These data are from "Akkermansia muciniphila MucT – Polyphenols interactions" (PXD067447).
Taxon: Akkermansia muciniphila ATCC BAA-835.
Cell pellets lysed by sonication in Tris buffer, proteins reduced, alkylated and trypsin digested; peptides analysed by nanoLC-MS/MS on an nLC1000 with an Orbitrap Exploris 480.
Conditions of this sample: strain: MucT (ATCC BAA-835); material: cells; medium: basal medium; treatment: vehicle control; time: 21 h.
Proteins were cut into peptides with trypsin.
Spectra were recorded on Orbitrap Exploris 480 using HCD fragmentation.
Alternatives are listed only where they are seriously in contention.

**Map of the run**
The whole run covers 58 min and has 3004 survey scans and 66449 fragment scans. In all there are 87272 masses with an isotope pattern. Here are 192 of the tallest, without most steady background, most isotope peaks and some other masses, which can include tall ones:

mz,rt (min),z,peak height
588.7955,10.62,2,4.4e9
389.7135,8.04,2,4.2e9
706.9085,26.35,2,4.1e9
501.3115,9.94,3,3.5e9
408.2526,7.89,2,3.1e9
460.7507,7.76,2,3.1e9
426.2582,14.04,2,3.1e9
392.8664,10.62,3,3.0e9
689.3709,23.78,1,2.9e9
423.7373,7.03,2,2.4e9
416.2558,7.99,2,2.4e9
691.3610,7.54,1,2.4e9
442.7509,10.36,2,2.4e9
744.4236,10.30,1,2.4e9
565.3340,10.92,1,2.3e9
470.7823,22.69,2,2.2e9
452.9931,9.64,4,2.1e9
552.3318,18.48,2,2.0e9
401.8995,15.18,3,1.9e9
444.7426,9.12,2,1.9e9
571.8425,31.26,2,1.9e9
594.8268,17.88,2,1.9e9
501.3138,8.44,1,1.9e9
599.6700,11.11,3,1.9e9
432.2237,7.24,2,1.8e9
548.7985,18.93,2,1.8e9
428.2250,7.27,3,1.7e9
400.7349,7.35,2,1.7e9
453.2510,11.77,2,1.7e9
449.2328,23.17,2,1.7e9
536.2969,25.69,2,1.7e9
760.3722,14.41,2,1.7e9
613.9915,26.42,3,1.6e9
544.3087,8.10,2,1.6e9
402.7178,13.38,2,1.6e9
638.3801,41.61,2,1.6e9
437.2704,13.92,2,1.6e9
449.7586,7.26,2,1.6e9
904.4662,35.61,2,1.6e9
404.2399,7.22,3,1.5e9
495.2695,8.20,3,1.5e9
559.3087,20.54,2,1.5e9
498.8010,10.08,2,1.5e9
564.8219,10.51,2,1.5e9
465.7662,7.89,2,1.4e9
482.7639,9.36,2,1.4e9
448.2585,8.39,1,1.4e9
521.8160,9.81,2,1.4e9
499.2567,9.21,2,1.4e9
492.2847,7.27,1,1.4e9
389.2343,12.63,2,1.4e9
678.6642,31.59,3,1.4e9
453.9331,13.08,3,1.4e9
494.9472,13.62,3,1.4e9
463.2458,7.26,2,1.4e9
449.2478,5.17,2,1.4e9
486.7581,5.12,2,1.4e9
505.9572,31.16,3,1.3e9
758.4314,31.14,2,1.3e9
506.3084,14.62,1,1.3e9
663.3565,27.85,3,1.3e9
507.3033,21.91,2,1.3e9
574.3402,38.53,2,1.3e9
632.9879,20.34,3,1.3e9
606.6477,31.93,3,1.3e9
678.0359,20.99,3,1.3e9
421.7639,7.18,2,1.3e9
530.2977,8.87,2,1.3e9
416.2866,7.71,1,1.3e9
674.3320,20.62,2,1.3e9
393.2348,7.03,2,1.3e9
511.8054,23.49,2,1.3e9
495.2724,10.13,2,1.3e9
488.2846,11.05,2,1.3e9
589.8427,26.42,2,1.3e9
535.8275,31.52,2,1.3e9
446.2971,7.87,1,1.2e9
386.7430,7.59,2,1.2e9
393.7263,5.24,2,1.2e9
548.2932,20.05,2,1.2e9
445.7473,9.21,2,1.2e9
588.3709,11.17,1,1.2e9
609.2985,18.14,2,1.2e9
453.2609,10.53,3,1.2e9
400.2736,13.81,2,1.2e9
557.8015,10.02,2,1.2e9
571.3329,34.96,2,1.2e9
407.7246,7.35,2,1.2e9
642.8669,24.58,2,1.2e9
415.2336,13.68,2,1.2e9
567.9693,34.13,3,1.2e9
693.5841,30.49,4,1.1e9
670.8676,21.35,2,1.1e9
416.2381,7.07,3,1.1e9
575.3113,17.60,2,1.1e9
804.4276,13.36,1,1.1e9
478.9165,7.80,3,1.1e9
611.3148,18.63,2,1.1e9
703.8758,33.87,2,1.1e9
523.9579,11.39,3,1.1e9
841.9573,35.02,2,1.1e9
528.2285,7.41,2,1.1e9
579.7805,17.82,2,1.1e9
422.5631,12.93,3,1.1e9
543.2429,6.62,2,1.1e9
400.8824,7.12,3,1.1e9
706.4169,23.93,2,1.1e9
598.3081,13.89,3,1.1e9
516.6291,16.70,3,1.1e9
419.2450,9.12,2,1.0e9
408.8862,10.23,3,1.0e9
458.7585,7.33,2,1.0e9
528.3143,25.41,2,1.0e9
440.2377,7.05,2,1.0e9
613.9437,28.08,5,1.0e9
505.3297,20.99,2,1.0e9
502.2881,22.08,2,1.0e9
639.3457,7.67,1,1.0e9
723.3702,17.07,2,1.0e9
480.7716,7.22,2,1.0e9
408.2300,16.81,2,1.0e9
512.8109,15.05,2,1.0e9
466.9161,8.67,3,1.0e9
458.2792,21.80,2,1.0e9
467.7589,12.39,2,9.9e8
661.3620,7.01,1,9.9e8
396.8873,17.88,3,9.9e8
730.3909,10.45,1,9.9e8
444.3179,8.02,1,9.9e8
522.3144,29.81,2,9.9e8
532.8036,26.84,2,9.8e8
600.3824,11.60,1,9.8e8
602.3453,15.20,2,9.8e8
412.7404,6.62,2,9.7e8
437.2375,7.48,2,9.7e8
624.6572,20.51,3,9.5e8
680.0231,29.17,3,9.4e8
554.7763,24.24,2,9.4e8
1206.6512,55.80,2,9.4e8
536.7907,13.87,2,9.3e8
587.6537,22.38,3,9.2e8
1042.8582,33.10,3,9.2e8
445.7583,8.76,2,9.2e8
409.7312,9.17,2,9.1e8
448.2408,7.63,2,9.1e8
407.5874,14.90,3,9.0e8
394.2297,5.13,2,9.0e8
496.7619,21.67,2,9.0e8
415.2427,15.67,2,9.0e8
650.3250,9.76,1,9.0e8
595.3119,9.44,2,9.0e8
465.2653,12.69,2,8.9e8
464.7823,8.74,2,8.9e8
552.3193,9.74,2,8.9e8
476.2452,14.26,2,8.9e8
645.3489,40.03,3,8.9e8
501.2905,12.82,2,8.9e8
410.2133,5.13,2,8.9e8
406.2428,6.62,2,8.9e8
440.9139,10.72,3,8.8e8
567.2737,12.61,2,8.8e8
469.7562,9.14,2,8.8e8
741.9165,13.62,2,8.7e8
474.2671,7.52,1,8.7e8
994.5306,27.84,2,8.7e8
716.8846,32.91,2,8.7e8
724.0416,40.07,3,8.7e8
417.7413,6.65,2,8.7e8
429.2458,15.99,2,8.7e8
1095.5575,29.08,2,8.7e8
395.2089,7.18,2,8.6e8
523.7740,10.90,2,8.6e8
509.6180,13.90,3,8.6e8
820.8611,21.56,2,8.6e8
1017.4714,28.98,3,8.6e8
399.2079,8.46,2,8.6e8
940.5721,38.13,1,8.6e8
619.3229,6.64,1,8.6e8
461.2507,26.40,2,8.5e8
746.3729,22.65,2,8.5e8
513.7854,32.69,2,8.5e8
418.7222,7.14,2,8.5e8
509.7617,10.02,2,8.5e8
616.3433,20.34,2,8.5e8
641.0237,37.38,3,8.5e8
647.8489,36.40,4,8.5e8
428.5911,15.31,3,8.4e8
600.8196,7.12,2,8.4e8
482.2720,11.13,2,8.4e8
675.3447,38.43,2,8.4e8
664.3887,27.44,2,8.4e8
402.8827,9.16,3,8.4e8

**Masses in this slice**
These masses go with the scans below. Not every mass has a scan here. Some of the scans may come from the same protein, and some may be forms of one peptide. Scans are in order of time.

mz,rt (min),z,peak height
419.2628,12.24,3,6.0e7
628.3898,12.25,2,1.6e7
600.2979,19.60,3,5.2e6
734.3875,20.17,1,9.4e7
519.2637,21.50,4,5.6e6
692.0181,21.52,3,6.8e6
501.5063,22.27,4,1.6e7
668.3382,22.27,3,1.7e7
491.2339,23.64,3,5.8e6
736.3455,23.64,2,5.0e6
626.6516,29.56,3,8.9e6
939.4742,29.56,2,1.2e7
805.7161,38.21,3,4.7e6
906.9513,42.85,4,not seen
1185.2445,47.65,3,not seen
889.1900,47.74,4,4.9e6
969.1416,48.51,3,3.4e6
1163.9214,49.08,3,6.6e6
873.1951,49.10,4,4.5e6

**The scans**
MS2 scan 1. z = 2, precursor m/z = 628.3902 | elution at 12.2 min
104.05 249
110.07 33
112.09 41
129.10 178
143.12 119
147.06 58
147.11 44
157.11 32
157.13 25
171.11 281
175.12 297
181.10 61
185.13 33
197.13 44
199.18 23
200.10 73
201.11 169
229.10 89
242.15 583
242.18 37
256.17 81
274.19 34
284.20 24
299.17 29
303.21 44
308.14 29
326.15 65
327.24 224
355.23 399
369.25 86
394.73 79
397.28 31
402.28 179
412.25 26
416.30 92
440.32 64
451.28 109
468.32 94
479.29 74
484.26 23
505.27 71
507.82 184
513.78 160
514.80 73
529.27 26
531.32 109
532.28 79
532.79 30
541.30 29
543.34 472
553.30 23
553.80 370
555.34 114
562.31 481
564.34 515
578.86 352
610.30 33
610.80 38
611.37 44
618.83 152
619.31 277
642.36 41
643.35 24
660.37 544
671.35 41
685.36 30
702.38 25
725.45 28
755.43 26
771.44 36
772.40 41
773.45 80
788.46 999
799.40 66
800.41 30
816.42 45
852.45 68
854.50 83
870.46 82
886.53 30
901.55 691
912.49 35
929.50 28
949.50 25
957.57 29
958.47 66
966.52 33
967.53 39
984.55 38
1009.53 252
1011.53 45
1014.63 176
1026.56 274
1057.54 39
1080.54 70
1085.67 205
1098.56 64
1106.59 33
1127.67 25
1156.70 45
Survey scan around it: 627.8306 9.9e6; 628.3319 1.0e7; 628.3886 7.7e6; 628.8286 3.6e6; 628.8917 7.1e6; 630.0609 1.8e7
Ions assigned:
112.09	immonium R-NH3
129.10	y1-H2O
143.12	a2
147.11	y1
157.13	int AL-CO
171.11	b2
185.13	int AL
242.15	b3
242.18	int IK
256.17	int AAL
303.21	y2
327.24	a4
355.23	b4
369.25	int AALI
394.73	y6²⁺
402.28	y3
451.28	y7²⁺
507.82	y8²⁺
531.32	y4
543.34	y9²⁺
555.34	b10²⁺
578.86	y10²⁺
642.36	y5-H2O
643.35	y5-NH3
660.37	y5
725.45	b7
771.44	y6-NH3
788.46	y6
854.50	b8
901.55	y7
1014.63	y8
1085.67	y9
1156.70	y10
Top candidate: VAALIKEEVRK [high]
Likely also present: MPPLNAYHRR (2+, m/z 627.83): y1 175.12, b2 229.10, b3 326.15, y5 702.38, y6 816.42, y7 929.50, y8 1026.56, b9 1080.54

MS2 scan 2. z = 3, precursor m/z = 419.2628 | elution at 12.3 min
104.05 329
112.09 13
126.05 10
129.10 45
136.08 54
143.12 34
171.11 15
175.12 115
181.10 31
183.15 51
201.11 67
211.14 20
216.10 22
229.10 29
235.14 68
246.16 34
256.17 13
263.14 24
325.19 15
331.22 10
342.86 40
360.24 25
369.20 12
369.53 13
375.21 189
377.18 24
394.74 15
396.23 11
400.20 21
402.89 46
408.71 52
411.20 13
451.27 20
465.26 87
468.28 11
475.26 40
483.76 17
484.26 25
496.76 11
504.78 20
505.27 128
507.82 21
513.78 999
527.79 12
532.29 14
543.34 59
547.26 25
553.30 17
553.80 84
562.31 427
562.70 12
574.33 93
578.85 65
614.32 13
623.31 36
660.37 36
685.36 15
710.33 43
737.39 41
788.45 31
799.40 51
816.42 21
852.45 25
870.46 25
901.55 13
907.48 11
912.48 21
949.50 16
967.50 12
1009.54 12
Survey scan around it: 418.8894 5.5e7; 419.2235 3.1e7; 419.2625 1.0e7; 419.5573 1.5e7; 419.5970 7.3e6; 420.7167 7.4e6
Same neutral mass as scan 1, in a different charge state and at about the same time. The peaks in common include scan 1's y5, y6, y6²⁺, y7, y7²⁺, y8²⁺, y9²⁺ and y10²⁺.
Ions assigned:
112.09	immonium R-NH3
129.10	y1-H2O
143.12	a2
171.11	b2
394.74	y6²⁺
451.27	y7²⁺
468.28	b9-H2O²⁺
507.82	y8²⁺
543.34	y9²⁺
578.85	y10²⁺
660.37	y5
788.45	y6
901.55	y7
Top candidate: VAALIKEEVRK [fairly high]

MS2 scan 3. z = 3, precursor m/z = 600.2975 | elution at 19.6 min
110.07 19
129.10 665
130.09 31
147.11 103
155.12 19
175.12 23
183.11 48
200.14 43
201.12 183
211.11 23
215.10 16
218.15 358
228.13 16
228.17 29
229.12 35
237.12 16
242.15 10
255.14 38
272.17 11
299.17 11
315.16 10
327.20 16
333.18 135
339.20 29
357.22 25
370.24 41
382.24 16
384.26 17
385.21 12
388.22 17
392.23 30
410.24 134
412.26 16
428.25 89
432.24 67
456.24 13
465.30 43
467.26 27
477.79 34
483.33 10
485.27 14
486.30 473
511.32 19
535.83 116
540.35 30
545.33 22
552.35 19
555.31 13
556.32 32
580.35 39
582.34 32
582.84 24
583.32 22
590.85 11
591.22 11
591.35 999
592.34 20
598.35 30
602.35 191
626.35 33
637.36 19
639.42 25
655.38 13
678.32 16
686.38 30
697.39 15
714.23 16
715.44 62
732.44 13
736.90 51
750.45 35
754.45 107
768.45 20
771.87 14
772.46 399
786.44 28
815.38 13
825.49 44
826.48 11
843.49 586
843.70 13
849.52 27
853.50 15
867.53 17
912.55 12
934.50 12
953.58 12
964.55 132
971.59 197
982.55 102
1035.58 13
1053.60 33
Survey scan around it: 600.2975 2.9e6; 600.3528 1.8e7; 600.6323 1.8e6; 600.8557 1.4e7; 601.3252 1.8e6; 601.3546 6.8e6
Ions assigned:
110.07	immonium H
175.12	y1
370.24	b4
467.26	b5-NH3
678.32	y5
771.87	y12²⁺
815.38	y6
Top candidate: AGKINEEELHSLEC[+71.0371]R [very low]

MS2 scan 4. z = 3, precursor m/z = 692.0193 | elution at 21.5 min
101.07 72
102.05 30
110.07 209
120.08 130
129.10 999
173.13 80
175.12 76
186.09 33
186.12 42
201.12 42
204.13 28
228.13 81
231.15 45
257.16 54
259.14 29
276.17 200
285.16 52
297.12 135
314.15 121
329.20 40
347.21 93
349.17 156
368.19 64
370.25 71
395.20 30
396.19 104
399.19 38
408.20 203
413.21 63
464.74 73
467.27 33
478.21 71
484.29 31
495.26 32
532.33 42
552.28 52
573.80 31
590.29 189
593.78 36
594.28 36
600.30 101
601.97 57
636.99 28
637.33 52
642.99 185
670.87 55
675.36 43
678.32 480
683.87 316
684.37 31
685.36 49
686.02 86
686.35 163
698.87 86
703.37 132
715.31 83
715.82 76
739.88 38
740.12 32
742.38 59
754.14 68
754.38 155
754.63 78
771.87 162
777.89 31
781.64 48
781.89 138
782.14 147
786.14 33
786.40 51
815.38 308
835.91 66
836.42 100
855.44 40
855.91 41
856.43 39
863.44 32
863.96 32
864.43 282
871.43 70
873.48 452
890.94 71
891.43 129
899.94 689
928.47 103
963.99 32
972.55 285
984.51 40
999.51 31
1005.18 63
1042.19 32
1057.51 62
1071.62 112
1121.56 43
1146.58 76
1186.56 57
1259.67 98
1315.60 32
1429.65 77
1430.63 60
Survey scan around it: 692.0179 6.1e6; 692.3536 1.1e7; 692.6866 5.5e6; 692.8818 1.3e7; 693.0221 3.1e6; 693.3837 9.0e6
Ions assigned:
102.05	immonium E
110.07	immonium H
120.08	immonium F
173.13	int SL-CO
175.12	y1
186.12	int GK
201.12	int SL
228.13	int IN
257.16	int KAG
259.14	b2-NH3
276.17	b2
329.20	b3-H2O
347.21	b3
349.17	y2
370.25	int AGKI
399.19	y6-H2O²⁺
408.20	y6²⁺
464.74	y7²⁺
478.21	y3
532.33	b5
573.80	b10²⁺
593.78	y9²⁺
594.28	y9²⁺ 13C
600.30	y15³⁺
642.99	y16³⁺
678.32	y5
686.02	parent-H2O³⁺
686.35	parent-NH3³⁺
698.87	b12²⁺
742.38	b13²⁺
771.87	y12²⁺
815.38	y6
835.91	y13²⁺
836.42	y13²⁺ 13C
855.91	y14-NH3²⁺
863.44	b15²⁺
864.43	y14²⁺
890.94	y15-H2O²⁺
891.43	y15-NH3²⁺
899.94	y15²⁺
928.47	y7
963.99	y16²⁺
1057.51	y8
1146.58	b10
1186.56	y9
1259.67	b11
1315.60	y10
1429.65	y11
Top candidate: FKAGKINEEELHSLEC[+71.0371]R [fairly high]

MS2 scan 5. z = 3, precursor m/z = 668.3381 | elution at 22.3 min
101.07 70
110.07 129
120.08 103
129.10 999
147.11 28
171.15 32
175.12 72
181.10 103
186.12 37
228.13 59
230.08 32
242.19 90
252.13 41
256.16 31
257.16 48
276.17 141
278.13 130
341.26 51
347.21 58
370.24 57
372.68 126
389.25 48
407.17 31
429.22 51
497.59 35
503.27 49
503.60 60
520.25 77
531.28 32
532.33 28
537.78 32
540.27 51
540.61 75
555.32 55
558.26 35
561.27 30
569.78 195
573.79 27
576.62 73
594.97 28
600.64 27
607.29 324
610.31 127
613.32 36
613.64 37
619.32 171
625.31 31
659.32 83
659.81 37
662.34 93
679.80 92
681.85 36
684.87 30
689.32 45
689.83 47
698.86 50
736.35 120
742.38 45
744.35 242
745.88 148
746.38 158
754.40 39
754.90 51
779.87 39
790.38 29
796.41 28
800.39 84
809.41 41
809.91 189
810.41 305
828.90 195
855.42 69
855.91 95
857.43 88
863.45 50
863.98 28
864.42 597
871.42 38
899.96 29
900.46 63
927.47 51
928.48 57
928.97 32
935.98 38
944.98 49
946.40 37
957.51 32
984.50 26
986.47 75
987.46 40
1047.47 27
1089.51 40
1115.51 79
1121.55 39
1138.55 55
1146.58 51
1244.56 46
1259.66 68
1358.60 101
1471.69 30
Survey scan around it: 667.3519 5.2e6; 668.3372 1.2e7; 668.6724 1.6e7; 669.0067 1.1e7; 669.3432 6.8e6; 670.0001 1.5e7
Relative to scan 4, this peptide measures about 71.04 Da lighter. The peaks in common include that scan's b5, b10, b10²⁺, b11, b12²⁺, b13²⁺, b15²⁺ and y1. Shifted by that mass, divided by the ion's charge: that scan's y2 to 278.13, y3 to 407.17, y5 to 607.29, y6 to 744.35, y6²⁺ to 372.68.
Ions assigned:
110.07	immonium H
120.08	immonium F
175.12	y1
186.12	int GK
228.13	int IN
242.19	int KI
257.16	int KAG
276.17	b2
278.13	y2
347.21	b3
370.24	int AGKI
372.68	y6²⁺
407.17	y3
429.22	y7²⁺
520.25	y4
532.33	b5
558.26	y9²⁺
573.79	b10²⁺
576.62	y15³⁺
607.29	y5
619.32	y16³⁺
662.34	parent-H2O³⁺
679.80	y11²⁺
698.86	b12²⁺
736.35	y12²⁺
742.38	b13²⁺
744.35	y6
800.39	y13²⁺
828.90	y14²⁺
855.42	y15-H2O²⁺
855.91	y15-NH3²⁺
857.43	y7
863.45	b15²⁺
864.42	y15²⁺
986.47	y8
1115.51	y9
1146.58	b10
1244.56	y10
1259.66	b11
1358.60	y11
1471.69	y12
Top candidate: FKAGKINEEELHSLECR [high]

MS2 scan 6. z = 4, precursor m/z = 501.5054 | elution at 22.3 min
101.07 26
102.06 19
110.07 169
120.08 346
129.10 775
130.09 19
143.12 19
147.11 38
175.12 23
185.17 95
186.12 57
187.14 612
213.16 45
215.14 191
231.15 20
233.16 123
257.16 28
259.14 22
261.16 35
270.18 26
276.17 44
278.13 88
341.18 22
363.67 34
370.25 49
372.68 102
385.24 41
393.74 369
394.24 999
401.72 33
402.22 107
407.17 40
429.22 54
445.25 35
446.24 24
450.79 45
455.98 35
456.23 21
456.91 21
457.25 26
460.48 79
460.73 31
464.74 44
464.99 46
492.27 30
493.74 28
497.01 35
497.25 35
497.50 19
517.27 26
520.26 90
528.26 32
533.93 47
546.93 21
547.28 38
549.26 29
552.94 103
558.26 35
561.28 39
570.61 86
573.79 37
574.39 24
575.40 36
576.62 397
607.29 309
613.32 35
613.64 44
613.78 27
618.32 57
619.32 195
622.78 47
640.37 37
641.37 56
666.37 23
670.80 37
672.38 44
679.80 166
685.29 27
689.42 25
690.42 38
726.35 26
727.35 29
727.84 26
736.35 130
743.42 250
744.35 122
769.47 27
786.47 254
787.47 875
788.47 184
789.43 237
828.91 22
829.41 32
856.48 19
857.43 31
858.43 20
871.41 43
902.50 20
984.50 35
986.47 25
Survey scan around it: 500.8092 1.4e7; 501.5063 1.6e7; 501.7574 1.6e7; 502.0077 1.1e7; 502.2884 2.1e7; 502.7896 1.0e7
The same neutral mass as scan 5, at another charge and at about the same time. Shared peaks include that scan's y7²⁺, y8, y9²⁺, y11²⁺, y12²⁺, y14²⁺, y15³⁺ and y16³⁺.
Ions assigned:
102.06	immonium E
110.07	immonium H
120.08	immonium F
175.12	y1
257.16	int KAG
259.14	b2-NH3
276.17	b2
278.13	y2
363.67	y6-H2O²⁺
370.25	int AGKI
372.68	y6²⁺
407.17	y3
429.22	y7²⁺
464.74	y16⁴⁺
464.99	y16⁴⁺ 13C
493.74	y8²⁺
497.01	parent-H2O⁴⁺
497.25	parent-NH3⁴⁺
497.50	parent-NH3⁴⁺ 13C
520.26	y4
533.93	y13³⁺
549.26	y9-H2O²⁺
552.94	y14³⁺
558.26	y9²⁺
573.79	b10²⁺
576.62	y15³⁺
607.29	y5
613.78	y10-H2O²⁺
619.32	y16³⁺
622.78	y10²⁺
670.80	y11-H2O²⁺
679.80	y11²⁺
727.35	y12-H2O²⁺
727.84	y12-NH3²⁺
736.35	y12²⁺
744.35	y6
828.91	y14²⁺
829.41	y14²⁺ 13C
857.43	y7
986.47	y8
Top candidate: FKAGKINEEELHSLECR [high]
Likely also present: VLGLTAAEAR (2+, m/z 500.79): b2 213.16, b3 270.18, y4 446.24, y5 517.27, y6 618.32

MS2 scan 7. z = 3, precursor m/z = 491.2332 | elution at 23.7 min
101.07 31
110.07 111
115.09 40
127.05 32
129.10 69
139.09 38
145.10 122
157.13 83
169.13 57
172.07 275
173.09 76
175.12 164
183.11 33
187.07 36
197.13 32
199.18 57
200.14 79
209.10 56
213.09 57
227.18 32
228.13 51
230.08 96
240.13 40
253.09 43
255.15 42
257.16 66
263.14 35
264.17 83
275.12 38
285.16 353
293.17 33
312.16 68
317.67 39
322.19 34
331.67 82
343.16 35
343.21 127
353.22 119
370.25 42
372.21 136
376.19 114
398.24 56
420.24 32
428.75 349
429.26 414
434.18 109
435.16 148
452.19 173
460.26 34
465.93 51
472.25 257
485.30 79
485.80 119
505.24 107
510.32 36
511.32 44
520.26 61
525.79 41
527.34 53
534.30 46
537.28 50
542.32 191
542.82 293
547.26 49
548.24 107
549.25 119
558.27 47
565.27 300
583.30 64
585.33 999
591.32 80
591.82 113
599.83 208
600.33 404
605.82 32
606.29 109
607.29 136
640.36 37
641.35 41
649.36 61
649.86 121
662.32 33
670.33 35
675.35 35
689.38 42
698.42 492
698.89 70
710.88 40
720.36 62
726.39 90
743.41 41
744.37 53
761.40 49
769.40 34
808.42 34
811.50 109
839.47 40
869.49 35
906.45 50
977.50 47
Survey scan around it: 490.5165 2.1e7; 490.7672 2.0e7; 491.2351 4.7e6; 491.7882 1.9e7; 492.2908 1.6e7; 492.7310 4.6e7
Against scan 5, the neutral mass is about 531.31 Da lighter. The peaks in common include scan 5's y1, y4 and y5.
Ions assigned:
110.07	immonium H
175.12	y1
200.14	a2
228.13	b2
520.26	y4
607.29	y5
Top candidate: INEEELHSLECR [fairly high]
Likely also present: GNLIIEAPR (2+, m/z 491.79): b2 172.07, b3 285.16, y3 343.21, b4 398.24, y4 472.25, y5 585.33, y6 698.42, y7 811.50

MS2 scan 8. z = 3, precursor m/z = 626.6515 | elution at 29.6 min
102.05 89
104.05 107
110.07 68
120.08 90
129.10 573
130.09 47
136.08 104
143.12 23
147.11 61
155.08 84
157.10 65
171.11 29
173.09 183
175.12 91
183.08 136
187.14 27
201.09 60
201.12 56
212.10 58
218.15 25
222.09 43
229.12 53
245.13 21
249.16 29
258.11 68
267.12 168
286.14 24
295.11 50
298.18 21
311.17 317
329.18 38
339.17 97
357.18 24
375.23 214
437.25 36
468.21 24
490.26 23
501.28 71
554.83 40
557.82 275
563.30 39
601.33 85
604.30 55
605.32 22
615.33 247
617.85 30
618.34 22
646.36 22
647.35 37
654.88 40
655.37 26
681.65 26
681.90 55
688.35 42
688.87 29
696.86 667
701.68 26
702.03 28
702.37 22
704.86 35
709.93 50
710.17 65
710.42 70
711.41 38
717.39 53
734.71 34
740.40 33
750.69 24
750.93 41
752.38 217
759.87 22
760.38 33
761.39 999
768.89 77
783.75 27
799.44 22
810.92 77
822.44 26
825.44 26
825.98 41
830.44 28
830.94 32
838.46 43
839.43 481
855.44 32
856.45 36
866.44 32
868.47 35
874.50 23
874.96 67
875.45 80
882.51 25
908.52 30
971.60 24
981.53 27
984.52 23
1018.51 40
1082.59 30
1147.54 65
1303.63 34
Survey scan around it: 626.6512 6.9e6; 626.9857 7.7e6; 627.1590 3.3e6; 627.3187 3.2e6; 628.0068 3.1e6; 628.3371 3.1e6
Ions assigned:
102.05	a1
129.10	int GV-CO
136.08	immonium Y
157.10	int GV
173.09	a2
175.12	y1
183.08	b2-H2O
201.09	b2
201.12	int IS
229.12	int VE
245.13	y2-NH3
258.11	b3
286.14	int GVE
329.18	a4
339.17	b4-H2O
357.18	b4
375.23	y3
437.25	y7²⁺
468.21	b5-H2O
490.26	y4
501.28	y8²⁺
557.82	y9²⁺
604.30	y5
615.33	y10²⁺
688.35	y11-NH3²⁺
696.86	y11²⁺
717.39	y6
752.38	y12-H2O²⁺
761.39	y12²⁺
810.92	y13²⁺
839.43	y14²⁺
866.44	y15-NH3²⁺
984.52	y8-NH3
Top candidate: EAGVEYDLQRINDISR [high]

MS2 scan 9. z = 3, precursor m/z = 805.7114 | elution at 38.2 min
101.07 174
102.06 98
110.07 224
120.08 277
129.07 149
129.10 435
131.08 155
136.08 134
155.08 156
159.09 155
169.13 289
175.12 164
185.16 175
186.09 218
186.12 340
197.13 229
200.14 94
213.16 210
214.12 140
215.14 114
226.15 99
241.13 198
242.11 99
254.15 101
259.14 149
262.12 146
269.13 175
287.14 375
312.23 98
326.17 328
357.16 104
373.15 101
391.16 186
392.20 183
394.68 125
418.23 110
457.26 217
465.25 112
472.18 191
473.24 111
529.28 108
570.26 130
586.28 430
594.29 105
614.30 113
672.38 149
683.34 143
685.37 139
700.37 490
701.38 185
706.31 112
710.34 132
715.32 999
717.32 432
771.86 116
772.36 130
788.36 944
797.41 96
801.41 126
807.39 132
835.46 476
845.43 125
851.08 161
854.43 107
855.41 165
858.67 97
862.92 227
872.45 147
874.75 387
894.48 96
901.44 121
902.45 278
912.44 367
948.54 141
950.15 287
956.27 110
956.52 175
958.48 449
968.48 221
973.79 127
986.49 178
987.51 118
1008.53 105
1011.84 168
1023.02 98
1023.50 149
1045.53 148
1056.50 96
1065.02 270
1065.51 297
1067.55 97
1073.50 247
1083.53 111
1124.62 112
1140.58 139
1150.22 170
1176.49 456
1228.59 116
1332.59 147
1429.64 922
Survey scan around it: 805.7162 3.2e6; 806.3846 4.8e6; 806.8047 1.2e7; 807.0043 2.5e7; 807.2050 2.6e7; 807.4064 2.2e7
Ions assigned:
101.07	a2
102.06	immonium E
110.07	immonium H
120.08	immonium F
129.07	b2
129.10	y1-H2O
155.08	int PG
169.13	int PV-CO
186.09	b3
197.13	int PV
254.15	int PGV
259.14	a4
262.12	int FN
269.13	b4-H2O
287.14	b4
326.17	int PVE
357.16	int PGVC
373.15	int EFN-H2O
391.16	int EFN
392.20	y4
394.68	y8²⁺
465.25	b6-H2O
472.18	int PGVCD
473.24	int PVEF
586.28	y6
594.29	b7-H2O
700.37	int PVEFNL
706.31	y15-H2O²⁺
715.32	y15²⁺
717.32	y7
771.86	y16²⁺
772.36	y16²⁺ 13C
788.36	y8
855.41	b9-H2O
901.44	y9
958.48	y10
968.48	b10-H2O
986.49	b10
1056.50	y21-NH3²⁺
1065.02	y21²⁺
1073.50	y11
1083.53	b11
1140.58	b12
1176.49	y12
1332.59	y14
1429.64	y15
Top candidate: AGGTPVEFNLPGVCDGIAMGHGGMK [high]

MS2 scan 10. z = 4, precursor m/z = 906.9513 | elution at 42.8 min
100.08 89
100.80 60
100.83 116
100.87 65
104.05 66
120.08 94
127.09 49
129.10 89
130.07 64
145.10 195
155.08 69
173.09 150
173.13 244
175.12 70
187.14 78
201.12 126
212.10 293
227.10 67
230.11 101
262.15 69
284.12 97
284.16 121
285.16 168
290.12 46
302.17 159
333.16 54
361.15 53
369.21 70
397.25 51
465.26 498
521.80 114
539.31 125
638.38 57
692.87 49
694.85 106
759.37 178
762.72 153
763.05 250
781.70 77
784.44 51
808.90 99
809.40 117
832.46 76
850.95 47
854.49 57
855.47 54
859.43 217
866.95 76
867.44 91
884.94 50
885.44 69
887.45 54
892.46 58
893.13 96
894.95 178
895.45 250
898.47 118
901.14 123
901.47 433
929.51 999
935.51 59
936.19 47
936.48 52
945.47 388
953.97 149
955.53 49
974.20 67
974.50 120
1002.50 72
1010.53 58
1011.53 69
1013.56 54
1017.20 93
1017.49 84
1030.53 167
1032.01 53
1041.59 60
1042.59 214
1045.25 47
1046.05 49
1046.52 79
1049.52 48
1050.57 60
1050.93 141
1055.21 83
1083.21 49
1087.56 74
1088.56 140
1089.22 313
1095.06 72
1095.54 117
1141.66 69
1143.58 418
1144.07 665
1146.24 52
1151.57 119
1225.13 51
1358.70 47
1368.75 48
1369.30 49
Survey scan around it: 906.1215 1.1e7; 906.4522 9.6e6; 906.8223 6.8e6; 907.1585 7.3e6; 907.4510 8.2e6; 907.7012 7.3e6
Ions assigned:
104.05	immonium M
120.08	immonium F
145.10	a2
155.08	b2-H2O
173.09	b2
175.12	y1
212.10	b3-H2O
230.11	b3
290.12	int TGM
333.16	a4
361.15	b4
465.26	y8²⁺
521.80	y9²⁺
539.31	y4
638.38	y5
692.87	y12²⁺
832.46	y7
866.95	y15²⁺
929.51	y8
935.51	y24³⁺
945.47	y16-NH3²⁺
953.97	y16²⁺
1042.59	y9
1046.05	y18²⁺
1055.21	y27³⁺
1141.66	y10
1151.57	y30³⁺
Top candidate: ATGMTDEDLSRPFIAIC[+71.0371]NSFNEVIPGHVHLNR [medium]

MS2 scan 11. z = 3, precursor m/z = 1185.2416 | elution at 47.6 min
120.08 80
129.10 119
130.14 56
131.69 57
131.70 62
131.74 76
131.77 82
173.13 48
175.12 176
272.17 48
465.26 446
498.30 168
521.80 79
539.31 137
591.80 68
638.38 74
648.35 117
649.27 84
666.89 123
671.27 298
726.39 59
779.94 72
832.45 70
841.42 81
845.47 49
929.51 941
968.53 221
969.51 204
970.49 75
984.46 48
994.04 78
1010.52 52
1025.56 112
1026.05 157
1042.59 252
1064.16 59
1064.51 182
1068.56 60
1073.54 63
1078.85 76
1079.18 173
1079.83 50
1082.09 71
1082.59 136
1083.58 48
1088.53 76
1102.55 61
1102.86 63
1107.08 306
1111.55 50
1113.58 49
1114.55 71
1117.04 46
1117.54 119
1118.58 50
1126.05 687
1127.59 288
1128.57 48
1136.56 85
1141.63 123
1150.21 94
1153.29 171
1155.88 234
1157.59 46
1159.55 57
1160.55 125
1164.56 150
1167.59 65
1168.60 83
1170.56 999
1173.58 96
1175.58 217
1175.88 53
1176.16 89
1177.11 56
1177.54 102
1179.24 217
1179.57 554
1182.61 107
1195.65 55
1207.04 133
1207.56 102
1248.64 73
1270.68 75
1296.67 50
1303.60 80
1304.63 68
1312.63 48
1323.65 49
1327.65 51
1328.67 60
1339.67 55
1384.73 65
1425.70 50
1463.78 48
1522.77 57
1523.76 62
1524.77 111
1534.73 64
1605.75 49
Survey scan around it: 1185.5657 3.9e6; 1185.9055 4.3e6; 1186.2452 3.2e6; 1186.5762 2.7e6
Ions assigned:
120.08	immonium F
175.12	y1
465.26	y8²⁺
521.80	y9²⁺
539.31	y4
638.38	y5
832.45	y7
929.51	y8
1010.52	y18²⁺
1025.56	y9-NH3
1042.59	y9
1177.54	b11
1179.24	parent-H2O³⁺
1179.57	parent-NH3³⁺
1207.04	b22²⁺
1270.68	y11
1304.63	b24-NH3²⁺
1384.73	y12
1534.73	b14
1605.75	b15
Top candidate: ATGMTDEDLSRPFIAICNSFNEVIPGHVHLNR [fairly high]

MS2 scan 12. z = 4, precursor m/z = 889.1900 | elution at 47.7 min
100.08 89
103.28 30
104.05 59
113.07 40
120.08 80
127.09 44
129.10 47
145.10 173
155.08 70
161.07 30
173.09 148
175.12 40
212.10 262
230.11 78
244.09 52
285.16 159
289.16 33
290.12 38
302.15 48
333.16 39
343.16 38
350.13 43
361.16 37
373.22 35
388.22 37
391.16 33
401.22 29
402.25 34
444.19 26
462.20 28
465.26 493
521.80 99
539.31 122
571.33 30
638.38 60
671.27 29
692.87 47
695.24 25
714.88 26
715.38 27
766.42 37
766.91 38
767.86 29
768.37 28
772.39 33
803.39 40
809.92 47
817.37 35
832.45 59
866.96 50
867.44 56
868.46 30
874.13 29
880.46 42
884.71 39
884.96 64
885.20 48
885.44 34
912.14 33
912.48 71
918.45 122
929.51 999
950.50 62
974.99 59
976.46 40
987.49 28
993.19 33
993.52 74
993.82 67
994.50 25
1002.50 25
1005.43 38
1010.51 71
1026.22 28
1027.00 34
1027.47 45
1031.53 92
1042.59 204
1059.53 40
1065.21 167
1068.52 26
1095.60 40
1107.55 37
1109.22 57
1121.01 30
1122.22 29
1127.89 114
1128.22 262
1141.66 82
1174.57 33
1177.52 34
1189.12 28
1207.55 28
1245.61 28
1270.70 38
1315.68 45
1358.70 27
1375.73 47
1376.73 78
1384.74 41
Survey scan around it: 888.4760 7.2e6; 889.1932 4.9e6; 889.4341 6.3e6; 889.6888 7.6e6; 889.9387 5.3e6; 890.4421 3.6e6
The same neutral mass as scan 11, in a different charge state and at about the same time. Recurring here: that scan's y7, y8, y8²⁺, y9, y9²⁺, y11, y12 and y18²⁺.
Ions assigned:
104.05	immonium M
120.08	immonium F
145.10	a2
155.08	b2-H2O
173.09	b2
175.12	y1
212.10	b3-H2O
230.11	b3
244.09	int NE
289.16	y2
290.12	int TGM
333.16	a4
343.16	int NEV
361.16	b4
388.22	y6²⁺
402.25	y3
444.19	b5-H2O
462.20	b5
465.26	y8²⁺
521.80	y9²⁺
539.31	y4
571.33	y10²⁺
638.38	y5
692.87	y12²⁺
767.86	b14²⁺
803.39	b15²⁺
809.92	y14²⁺
832.45	y7
866.96	y15²⁺
874.13	y23³⁺
912.48	y8-NH3
918.45	y16²⁺
929.51	y8
974.99	y17²⁺
1010.51	y18²⁺
1031.53	y27³⁺
1042.59	y9
1065.21	y28³⁺
1127.89	y30³⁺
1128.22	y30³⁺ 13C
1141.66	y10
1177.52	b11
1189.12	y21²⁺
1270.70	y11
1358.70	y24-NH3²⁺
1384.74	y12
Top candidate: ATGMTDEDLSRPFIAICNSFNEVIPGHVHLNR [high]

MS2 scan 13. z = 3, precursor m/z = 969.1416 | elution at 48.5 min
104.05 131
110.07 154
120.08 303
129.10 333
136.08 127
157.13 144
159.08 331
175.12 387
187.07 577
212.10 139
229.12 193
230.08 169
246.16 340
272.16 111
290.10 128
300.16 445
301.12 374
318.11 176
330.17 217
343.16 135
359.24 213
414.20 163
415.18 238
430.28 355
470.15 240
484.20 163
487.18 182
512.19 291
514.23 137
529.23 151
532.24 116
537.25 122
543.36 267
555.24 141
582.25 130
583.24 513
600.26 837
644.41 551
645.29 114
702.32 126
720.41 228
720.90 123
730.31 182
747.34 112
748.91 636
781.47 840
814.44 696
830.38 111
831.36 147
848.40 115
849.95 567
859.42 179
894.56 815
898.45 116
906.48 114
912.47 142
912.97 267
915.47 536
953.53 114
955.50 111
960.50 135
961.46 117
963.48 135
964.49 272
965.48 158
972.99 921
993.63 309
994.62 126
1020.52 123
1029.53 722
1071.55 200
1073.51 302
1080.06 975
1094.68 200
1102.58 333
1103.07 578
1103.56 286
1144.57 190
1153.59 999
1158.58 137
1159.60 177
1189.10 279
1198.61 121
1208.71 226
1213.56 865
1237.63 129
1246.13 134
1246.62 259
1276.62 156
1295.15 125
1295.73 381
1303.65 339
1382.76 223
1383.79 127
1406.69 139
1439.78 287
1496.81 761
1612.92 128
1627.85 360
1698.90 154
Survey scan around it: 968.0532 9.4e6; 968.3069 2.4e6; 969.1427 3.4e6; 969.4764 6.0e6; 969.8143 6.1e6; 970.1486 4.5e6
Ions assigned:
104.05	immonium M
110.07	immonium H
120.08	immonium F
159.08	a2
175.12	y1
187.07	b2
229.12	int ID
230.08	int DN
246.16	y2
272.16	a3
300.16	b3
301.12	int DNA
318.11	int DMA
330.17	int TID
343.16	int IDN
359.24	y3
414.20	int AIDN
415.18	b4
430.28	y4
512.19	b5-NH3
529.23	b5
543.36	y5
582.25	b6-H2O
583.24	b6-NH3
600.26	b6
644.41	y6
720.41	y14²⁺
730.31	b7-NH3
747.34	b7
748.91	y15²⁺
781.47	y7
814.44	y16²⁺
830.38	b8-H2O
831.36	b8-NH3
849.95	y17²⁺
894.56	y8
906.48	y18-H2O²⁺
915.47	y18²⁺
961.46	b9
963.48	parent-NH3³⁺
972.99	y19²⁺
993.63	y9
1020.52	y20-H2O²⁺
1029.53	y20²⁺
1071.55	y21-NH3²⁺
1080.06	y21²⁺
1094.68	y10
1144.57	y22-H2O²⁺
1153.59	y22²⁺
1189.10	y23²⁺
1208.71	y11
1237.63	y24-NH3²⁺
1246.13	y24²⁺
1246.62	y24²⁺ 13C
1295.15	y25-NH3²⁺
1295.73	y12
1303.65	y25²⁺
1382.76	y13
1439.78	y14
1496.81	y15
1627.85	y16
1698.90	y17
Top candidate: DAIDNAFTIDMAMGGSSNTVLHTLAIAR [high]

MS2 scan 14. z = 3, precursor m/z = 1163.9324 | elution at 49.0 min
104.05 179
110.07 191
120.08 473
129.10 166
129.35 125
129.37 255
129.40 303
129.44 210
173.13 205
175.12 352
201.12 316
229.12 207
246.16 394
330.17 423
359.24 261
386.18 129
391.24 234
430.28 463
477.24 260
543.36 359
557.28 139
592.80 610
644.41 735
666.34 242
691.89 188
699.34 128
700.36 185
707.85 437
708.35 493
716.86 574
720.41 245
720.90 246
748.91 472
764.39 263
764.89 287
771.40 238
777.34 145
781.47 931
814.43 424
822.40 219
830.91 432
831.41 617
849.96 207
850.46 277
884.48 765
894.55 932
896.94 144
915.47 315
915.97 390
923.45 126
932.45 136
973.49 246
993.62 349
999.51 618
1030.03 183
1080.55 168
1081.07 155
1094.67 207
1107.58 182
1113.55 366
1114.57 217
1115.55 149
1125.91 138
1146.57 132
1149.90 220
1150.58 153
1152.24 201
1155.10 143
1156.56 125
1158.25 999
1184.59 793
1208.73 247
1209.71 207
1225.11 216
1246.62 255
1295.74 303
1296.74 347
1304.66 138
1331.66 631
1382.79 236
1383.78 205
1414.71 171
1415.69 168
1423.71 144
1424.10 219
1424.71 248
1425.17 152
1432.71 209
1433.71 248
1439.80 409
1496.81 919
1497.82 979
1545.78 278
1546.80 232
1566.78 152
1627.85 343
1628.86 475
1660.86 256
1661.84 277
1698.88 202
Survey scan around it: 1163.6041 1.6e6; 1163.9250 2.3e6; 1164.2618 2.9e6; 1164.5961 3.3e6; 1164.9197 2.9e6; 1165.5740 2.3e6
Against scan 13, the neutral mass is about 584.37 Da heavier. The peaks in common include scan 13's y14²⁺, y15, y15²⁺, y16, y16²⁺, y17, y17²⁺ and y18²⁺.
Ions assigned:
104.05	immonium M
110.07	immonium H
120.08	immonium F
175.12	y1
201.12	a2
229.12	b2
246.16	y2
330.17	int TID
359.24	y3
391.24	y7²⁺
430.28	y4
477.24	int FTID
543.36	y5
557.28	b10²⁺
592.80	b11²⁺
644.41	y6
666.34	b12²⁺
691.89	y13²⁺
700.36	b6
707.85	b13-H2O²⁺
708.35	b13-H2O²⁺ 13C
716.86	b13²⁺
720.41	y14²⁺
748.91	y15²⁺
764.39	b14-H2O²⁺
764.89	b14-NH3²⁺
771.40	b7
781.47	y7
814.43	y16²⁺
822.40	b15-NH3²⁺
830.91	b15²⁺
831.41	b15²⁺ 13C
849.96	y17²⁺
850.46	y17²⁺ 13C
884.48	b8
894.55	y8
915.47	y18²⁺
915.97	y18²⁺ 13C
923.45	b17-NH3²⁺
993.62	y9
999.51	b9
1094.67	y10
1113.55	b10
1158.25	parent-NH3³⁺
1184.59	b11
1295.74	y12
1296.74	y12 13C
1331.66	b12
1414.71	b13-H2O
1415.69	b13-NH3
1432.71	b13
1433.71	b13 13C
1439.80	y14
1496.81	y15
1497.82	y15 13C
1545.78	b14
1627.85	y16
1628.86	y16 13C
1698.88	y17
Top candidate: DIVTRDAIDNAFTIDMAMGGSSNTVLHTLAIAR [fairly high]

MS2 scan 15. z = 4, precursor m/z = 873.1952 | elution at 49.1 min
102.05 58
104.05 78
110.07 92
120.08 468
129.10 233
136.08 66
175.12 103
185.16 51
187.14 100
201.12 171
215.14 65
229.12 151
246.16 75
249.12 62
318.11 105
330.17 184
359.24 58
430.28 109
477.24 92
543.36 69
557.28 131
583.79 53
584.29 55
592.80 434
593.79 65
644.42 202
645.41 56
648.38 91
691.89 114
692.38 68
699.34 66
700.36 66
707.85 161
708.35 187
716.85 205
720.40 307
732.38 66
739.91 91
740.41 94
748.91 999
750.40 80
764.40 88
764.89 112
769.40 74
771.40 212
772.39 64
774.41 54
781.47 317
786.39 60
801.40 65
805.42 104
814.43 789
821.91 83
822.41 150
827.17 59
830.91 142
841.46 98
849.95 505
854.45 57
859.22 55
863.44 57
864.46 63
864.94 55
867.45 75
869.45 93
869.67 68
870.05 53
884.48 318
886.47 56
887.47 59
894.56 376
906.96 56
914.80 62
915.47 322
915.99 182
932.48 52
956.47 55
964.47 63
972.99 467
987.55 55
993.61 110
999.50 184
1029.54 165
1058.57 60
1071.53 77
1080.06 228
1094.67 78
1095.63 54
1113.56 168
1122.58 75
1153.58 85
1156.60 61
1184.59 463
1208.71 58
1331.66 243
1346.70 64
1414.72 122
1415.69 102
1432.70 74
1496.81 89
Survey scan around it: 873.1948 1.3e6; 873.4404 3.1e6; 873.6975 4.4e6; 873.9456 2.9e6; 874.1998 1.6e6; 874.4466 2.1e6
Same neutral mass as scan 14, in a different charge state and at about the same time. The peaks in common include scan 14's y10, y13²⁺, y14²⁺, y15, y15²⁺, y16²⁺, y17²⁺ and y18²⁺.
Ions assigned:
104.05	immonium M
110.07	immonium H
120.08	immonium F
175.12	y1
187.14	int TI-CO
201.12	a2
215.14	int TI
229.12	b2
246.16	y2
249.12	int FT
318.11	int DMA
330.17	int TID
359.24	y3
430.28	y4
477.24	int FTID
543.36	y5
557.28	b10²⁺
583.79	b11-H2O²⁺
584.29	b11-NH3²⁺
592.80	b11²⁺
644.42	y6
648.38	y12²⁺
691.89	y13²⁺
700.36	b6
707.85	b13-H2O²⁺
708.35	b13-NH3²⁺
716.85	b13²⁺
720.40	y14²⁺
739.91	y15-H2O²⁺
740.41	y15-NH3²⁺
748.91	y15²⁺
764.40	b14-H2O²⁺
764.89	b14-NH3²⁺
769.40	y22³⁺
771.40	b7
781.47	y7
805.42	y16-H2O²⁺
814.43	y16²⁺
821.91	b15-H2O²⁺
822.41	b15-NH3²⁺
830.91	b15²⁺
849.95	y17²⁺
867.45	b8-NH3
884.48	b8
894.56	y8
906.96	y18-NH3²⁺
915.47	y18²⁺
964.47	y19-NH3²⁺
972.99	y19²⁺
993.61	y9
999.50	b9
1029.54	y20²⁺
1071.53	y21-NH3²⁺
1080.06	y21²⁺
1094.67	y10
1113.56	b10
1153.58	y22²⁺
1156.60	a11
1184.59	b11
1208.71	y11
1331.66	b12
1415.69	b13-NH3
1432.70	b13
1496.81	y15
Top candidate: DIVTRDAIDNAFTIDMAMGGSSNTVLHTLAIAR [high]

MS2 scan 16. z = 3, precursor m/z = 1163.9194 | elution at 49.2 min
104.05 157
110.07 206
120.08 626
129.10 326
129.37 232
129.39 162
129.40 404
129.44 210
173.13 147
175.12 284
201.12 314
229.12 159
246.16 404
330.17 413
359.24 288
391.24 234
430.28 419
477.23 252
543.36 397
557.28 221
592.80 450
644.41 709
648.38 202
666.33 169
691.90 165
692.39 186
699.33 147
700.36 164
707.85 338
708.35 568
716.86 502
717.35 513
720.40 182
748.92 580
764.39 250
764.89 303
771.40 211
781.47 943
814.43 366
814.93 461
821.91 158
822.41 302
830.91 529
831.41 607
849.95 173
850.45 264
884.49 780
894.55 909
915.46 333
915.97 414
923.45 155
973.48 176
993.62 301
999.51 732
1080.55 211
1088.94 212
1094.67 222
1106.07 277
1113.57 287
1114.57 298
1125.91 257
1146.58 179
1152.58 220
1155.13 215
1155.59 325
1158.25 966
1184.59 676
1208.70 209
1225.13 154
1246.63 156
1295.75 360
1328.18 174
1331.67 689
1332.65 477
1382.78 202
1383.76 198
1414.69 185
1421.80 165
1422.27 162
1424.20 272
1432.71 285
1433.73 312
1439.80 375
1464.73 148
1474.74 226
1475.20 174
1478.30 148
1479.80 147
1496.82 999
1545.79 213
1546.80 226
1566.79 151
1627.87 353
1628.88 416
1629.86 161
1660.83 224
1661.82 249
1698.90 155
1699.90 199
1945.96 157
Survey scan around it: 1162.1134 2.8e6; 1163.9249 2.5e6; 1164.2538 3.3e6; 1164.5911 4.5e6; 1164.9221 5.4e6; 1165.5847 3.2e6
Same neutral mass as scan 15, at another charge and at about the same time. Shared peaks include scan 15's y12²⁺, y13²⁺, y14²⁺, y15, y15²⁺, y16²⁺, y17²⁺ and y18²⁺.
Ions assigned:
104.05	immonium M
110.07	immonium H
120.08	immonium F
175.12	y1
201.12	a2
229.12	b2
246.16	y2
330.17	int TID
359.24	y3
391.24	y7²⁺
430.28	y4
477.23	int FTID
543.36	y5
557.28	b10²⁺
592.80	b11²⁺
644.41	y6
648.38	y12²⁺
666.33	b12²⁺
691.90	y13²⁺
700.36	b6
707.85	b13-H2O²⁺
708.35	b13-NH3²⁺
716.86	b13²⁺
717.35	b13²⁺ 13C
720.40	y14²⁺
748.92	y15²⁺
764.39	b14-H2O²⁺
764.89	b14-NH3²⁺
771.40	b7
781.47	y7
814.43	y16²⁺
814.93	y16²⁺ 13C
821.91	b15-H2O²⁺
822.41	b15-NH3²⁺
830.91	b15²⁺
831.41	b15²⁺ 13C
849.95	y17²⁺
850.45	y17²⁺ 13C
884.49	b8
894.55	y8
915.46	y18²⁺
915.97	y18²⁺ 13C
923.45	b17-NH3²⁺
993.62	y9
999.51	b9
1094.67	y10
1113.57	b10
1114.57	b10 13C
1158.25	parent-NH3³⁺
1184.59	b11
1208.70	y11
1295.75	y12
1331.67	b12
1382.78	y13
1414.69	b13-H2O
1421.80	y14-H2O
1432.71	b13
1439.80	y14
1479.80	y15-NH3
1496.82	y15
1545.79	b14
1546.80	b14 13C
1627.87	y16
1628.88	y16 13C
1660.83	b15
1698.90	y17
1699.90	y17 13C
Top candidate: DIVTRDAIDNAFTIDMAMGGSSNTVLHTLAIAR [high]

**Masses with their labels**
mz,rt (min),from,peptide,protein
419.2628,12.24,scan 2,VAALIKEEVRK,ilvD
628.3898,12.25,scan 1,VAALIKEEVRK,ilvD
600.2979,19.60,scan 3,AGKINEEELHSLEC[+71.0371]R (only a guess),"ilvD, if the peptide is right"
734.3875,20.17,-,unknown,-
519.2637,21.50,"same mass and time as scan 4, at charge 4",FKAGKINEEELHSLEC[+71.0371]R,ilvD
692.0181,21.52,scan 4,FKAGKINEEELHSLEC[+71.0371]R,ilvD
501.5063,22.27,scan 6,FKAGKINEEELHSLECR,ilvD
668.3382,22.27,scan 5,FKAGKINEEELHSLECR,ilvD
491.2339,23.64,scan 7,INEEELHSLECR,ilvD
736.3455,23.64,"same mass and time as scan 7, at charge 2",INEEELHSLECR,ilvD
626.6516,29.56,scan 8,EAGVEYDLQRINDISR,ilvD
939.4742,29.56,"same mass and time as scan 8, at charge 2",EAGVEYDLQRINDISR,ilvD
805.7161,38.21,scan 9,AGGTPVEFNLPGVCDGIAMGHGGMK,ilvD
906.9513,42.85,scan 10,ATGMTDEDLSRPFIAIC[+71.0371]NSFNEVIPGHVHLNR (uncertain),"ilvD, if the peptide is right"
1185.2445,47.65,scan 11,ATGMTDEDLSRPFIAICNSFNEVIPGHVHLNR,ilvD
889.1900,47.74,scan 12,ATGMTDEDLSRPFIAICNSFNEVIPGHVHLNR,ilvD
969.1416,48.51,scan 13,DAIDNAFTIDMAMGGSSNTVLHTLAIAR,ilvD
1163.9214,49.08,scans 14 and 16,DIVTRDAIDNAFTIDMAMGGSSNTVLHTLAIAR,ilvD
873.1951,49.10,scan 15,DIVTRDAIDNAFTIDMAMGGSSNTVLHTLAIAR,ilvD

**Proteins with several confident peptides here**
- Scans 1, 2, 4, 5, 6, 7, 8, 9, 11, 12, 13, 14, 15 and 16: 8 peptides of Dihydroxy-acid dehydratase (ilvD, B2UR52). These scans cover residues 21-88, 168-184 and 249-297 of its 558 residues. Scans 3 and 10 may belong here too.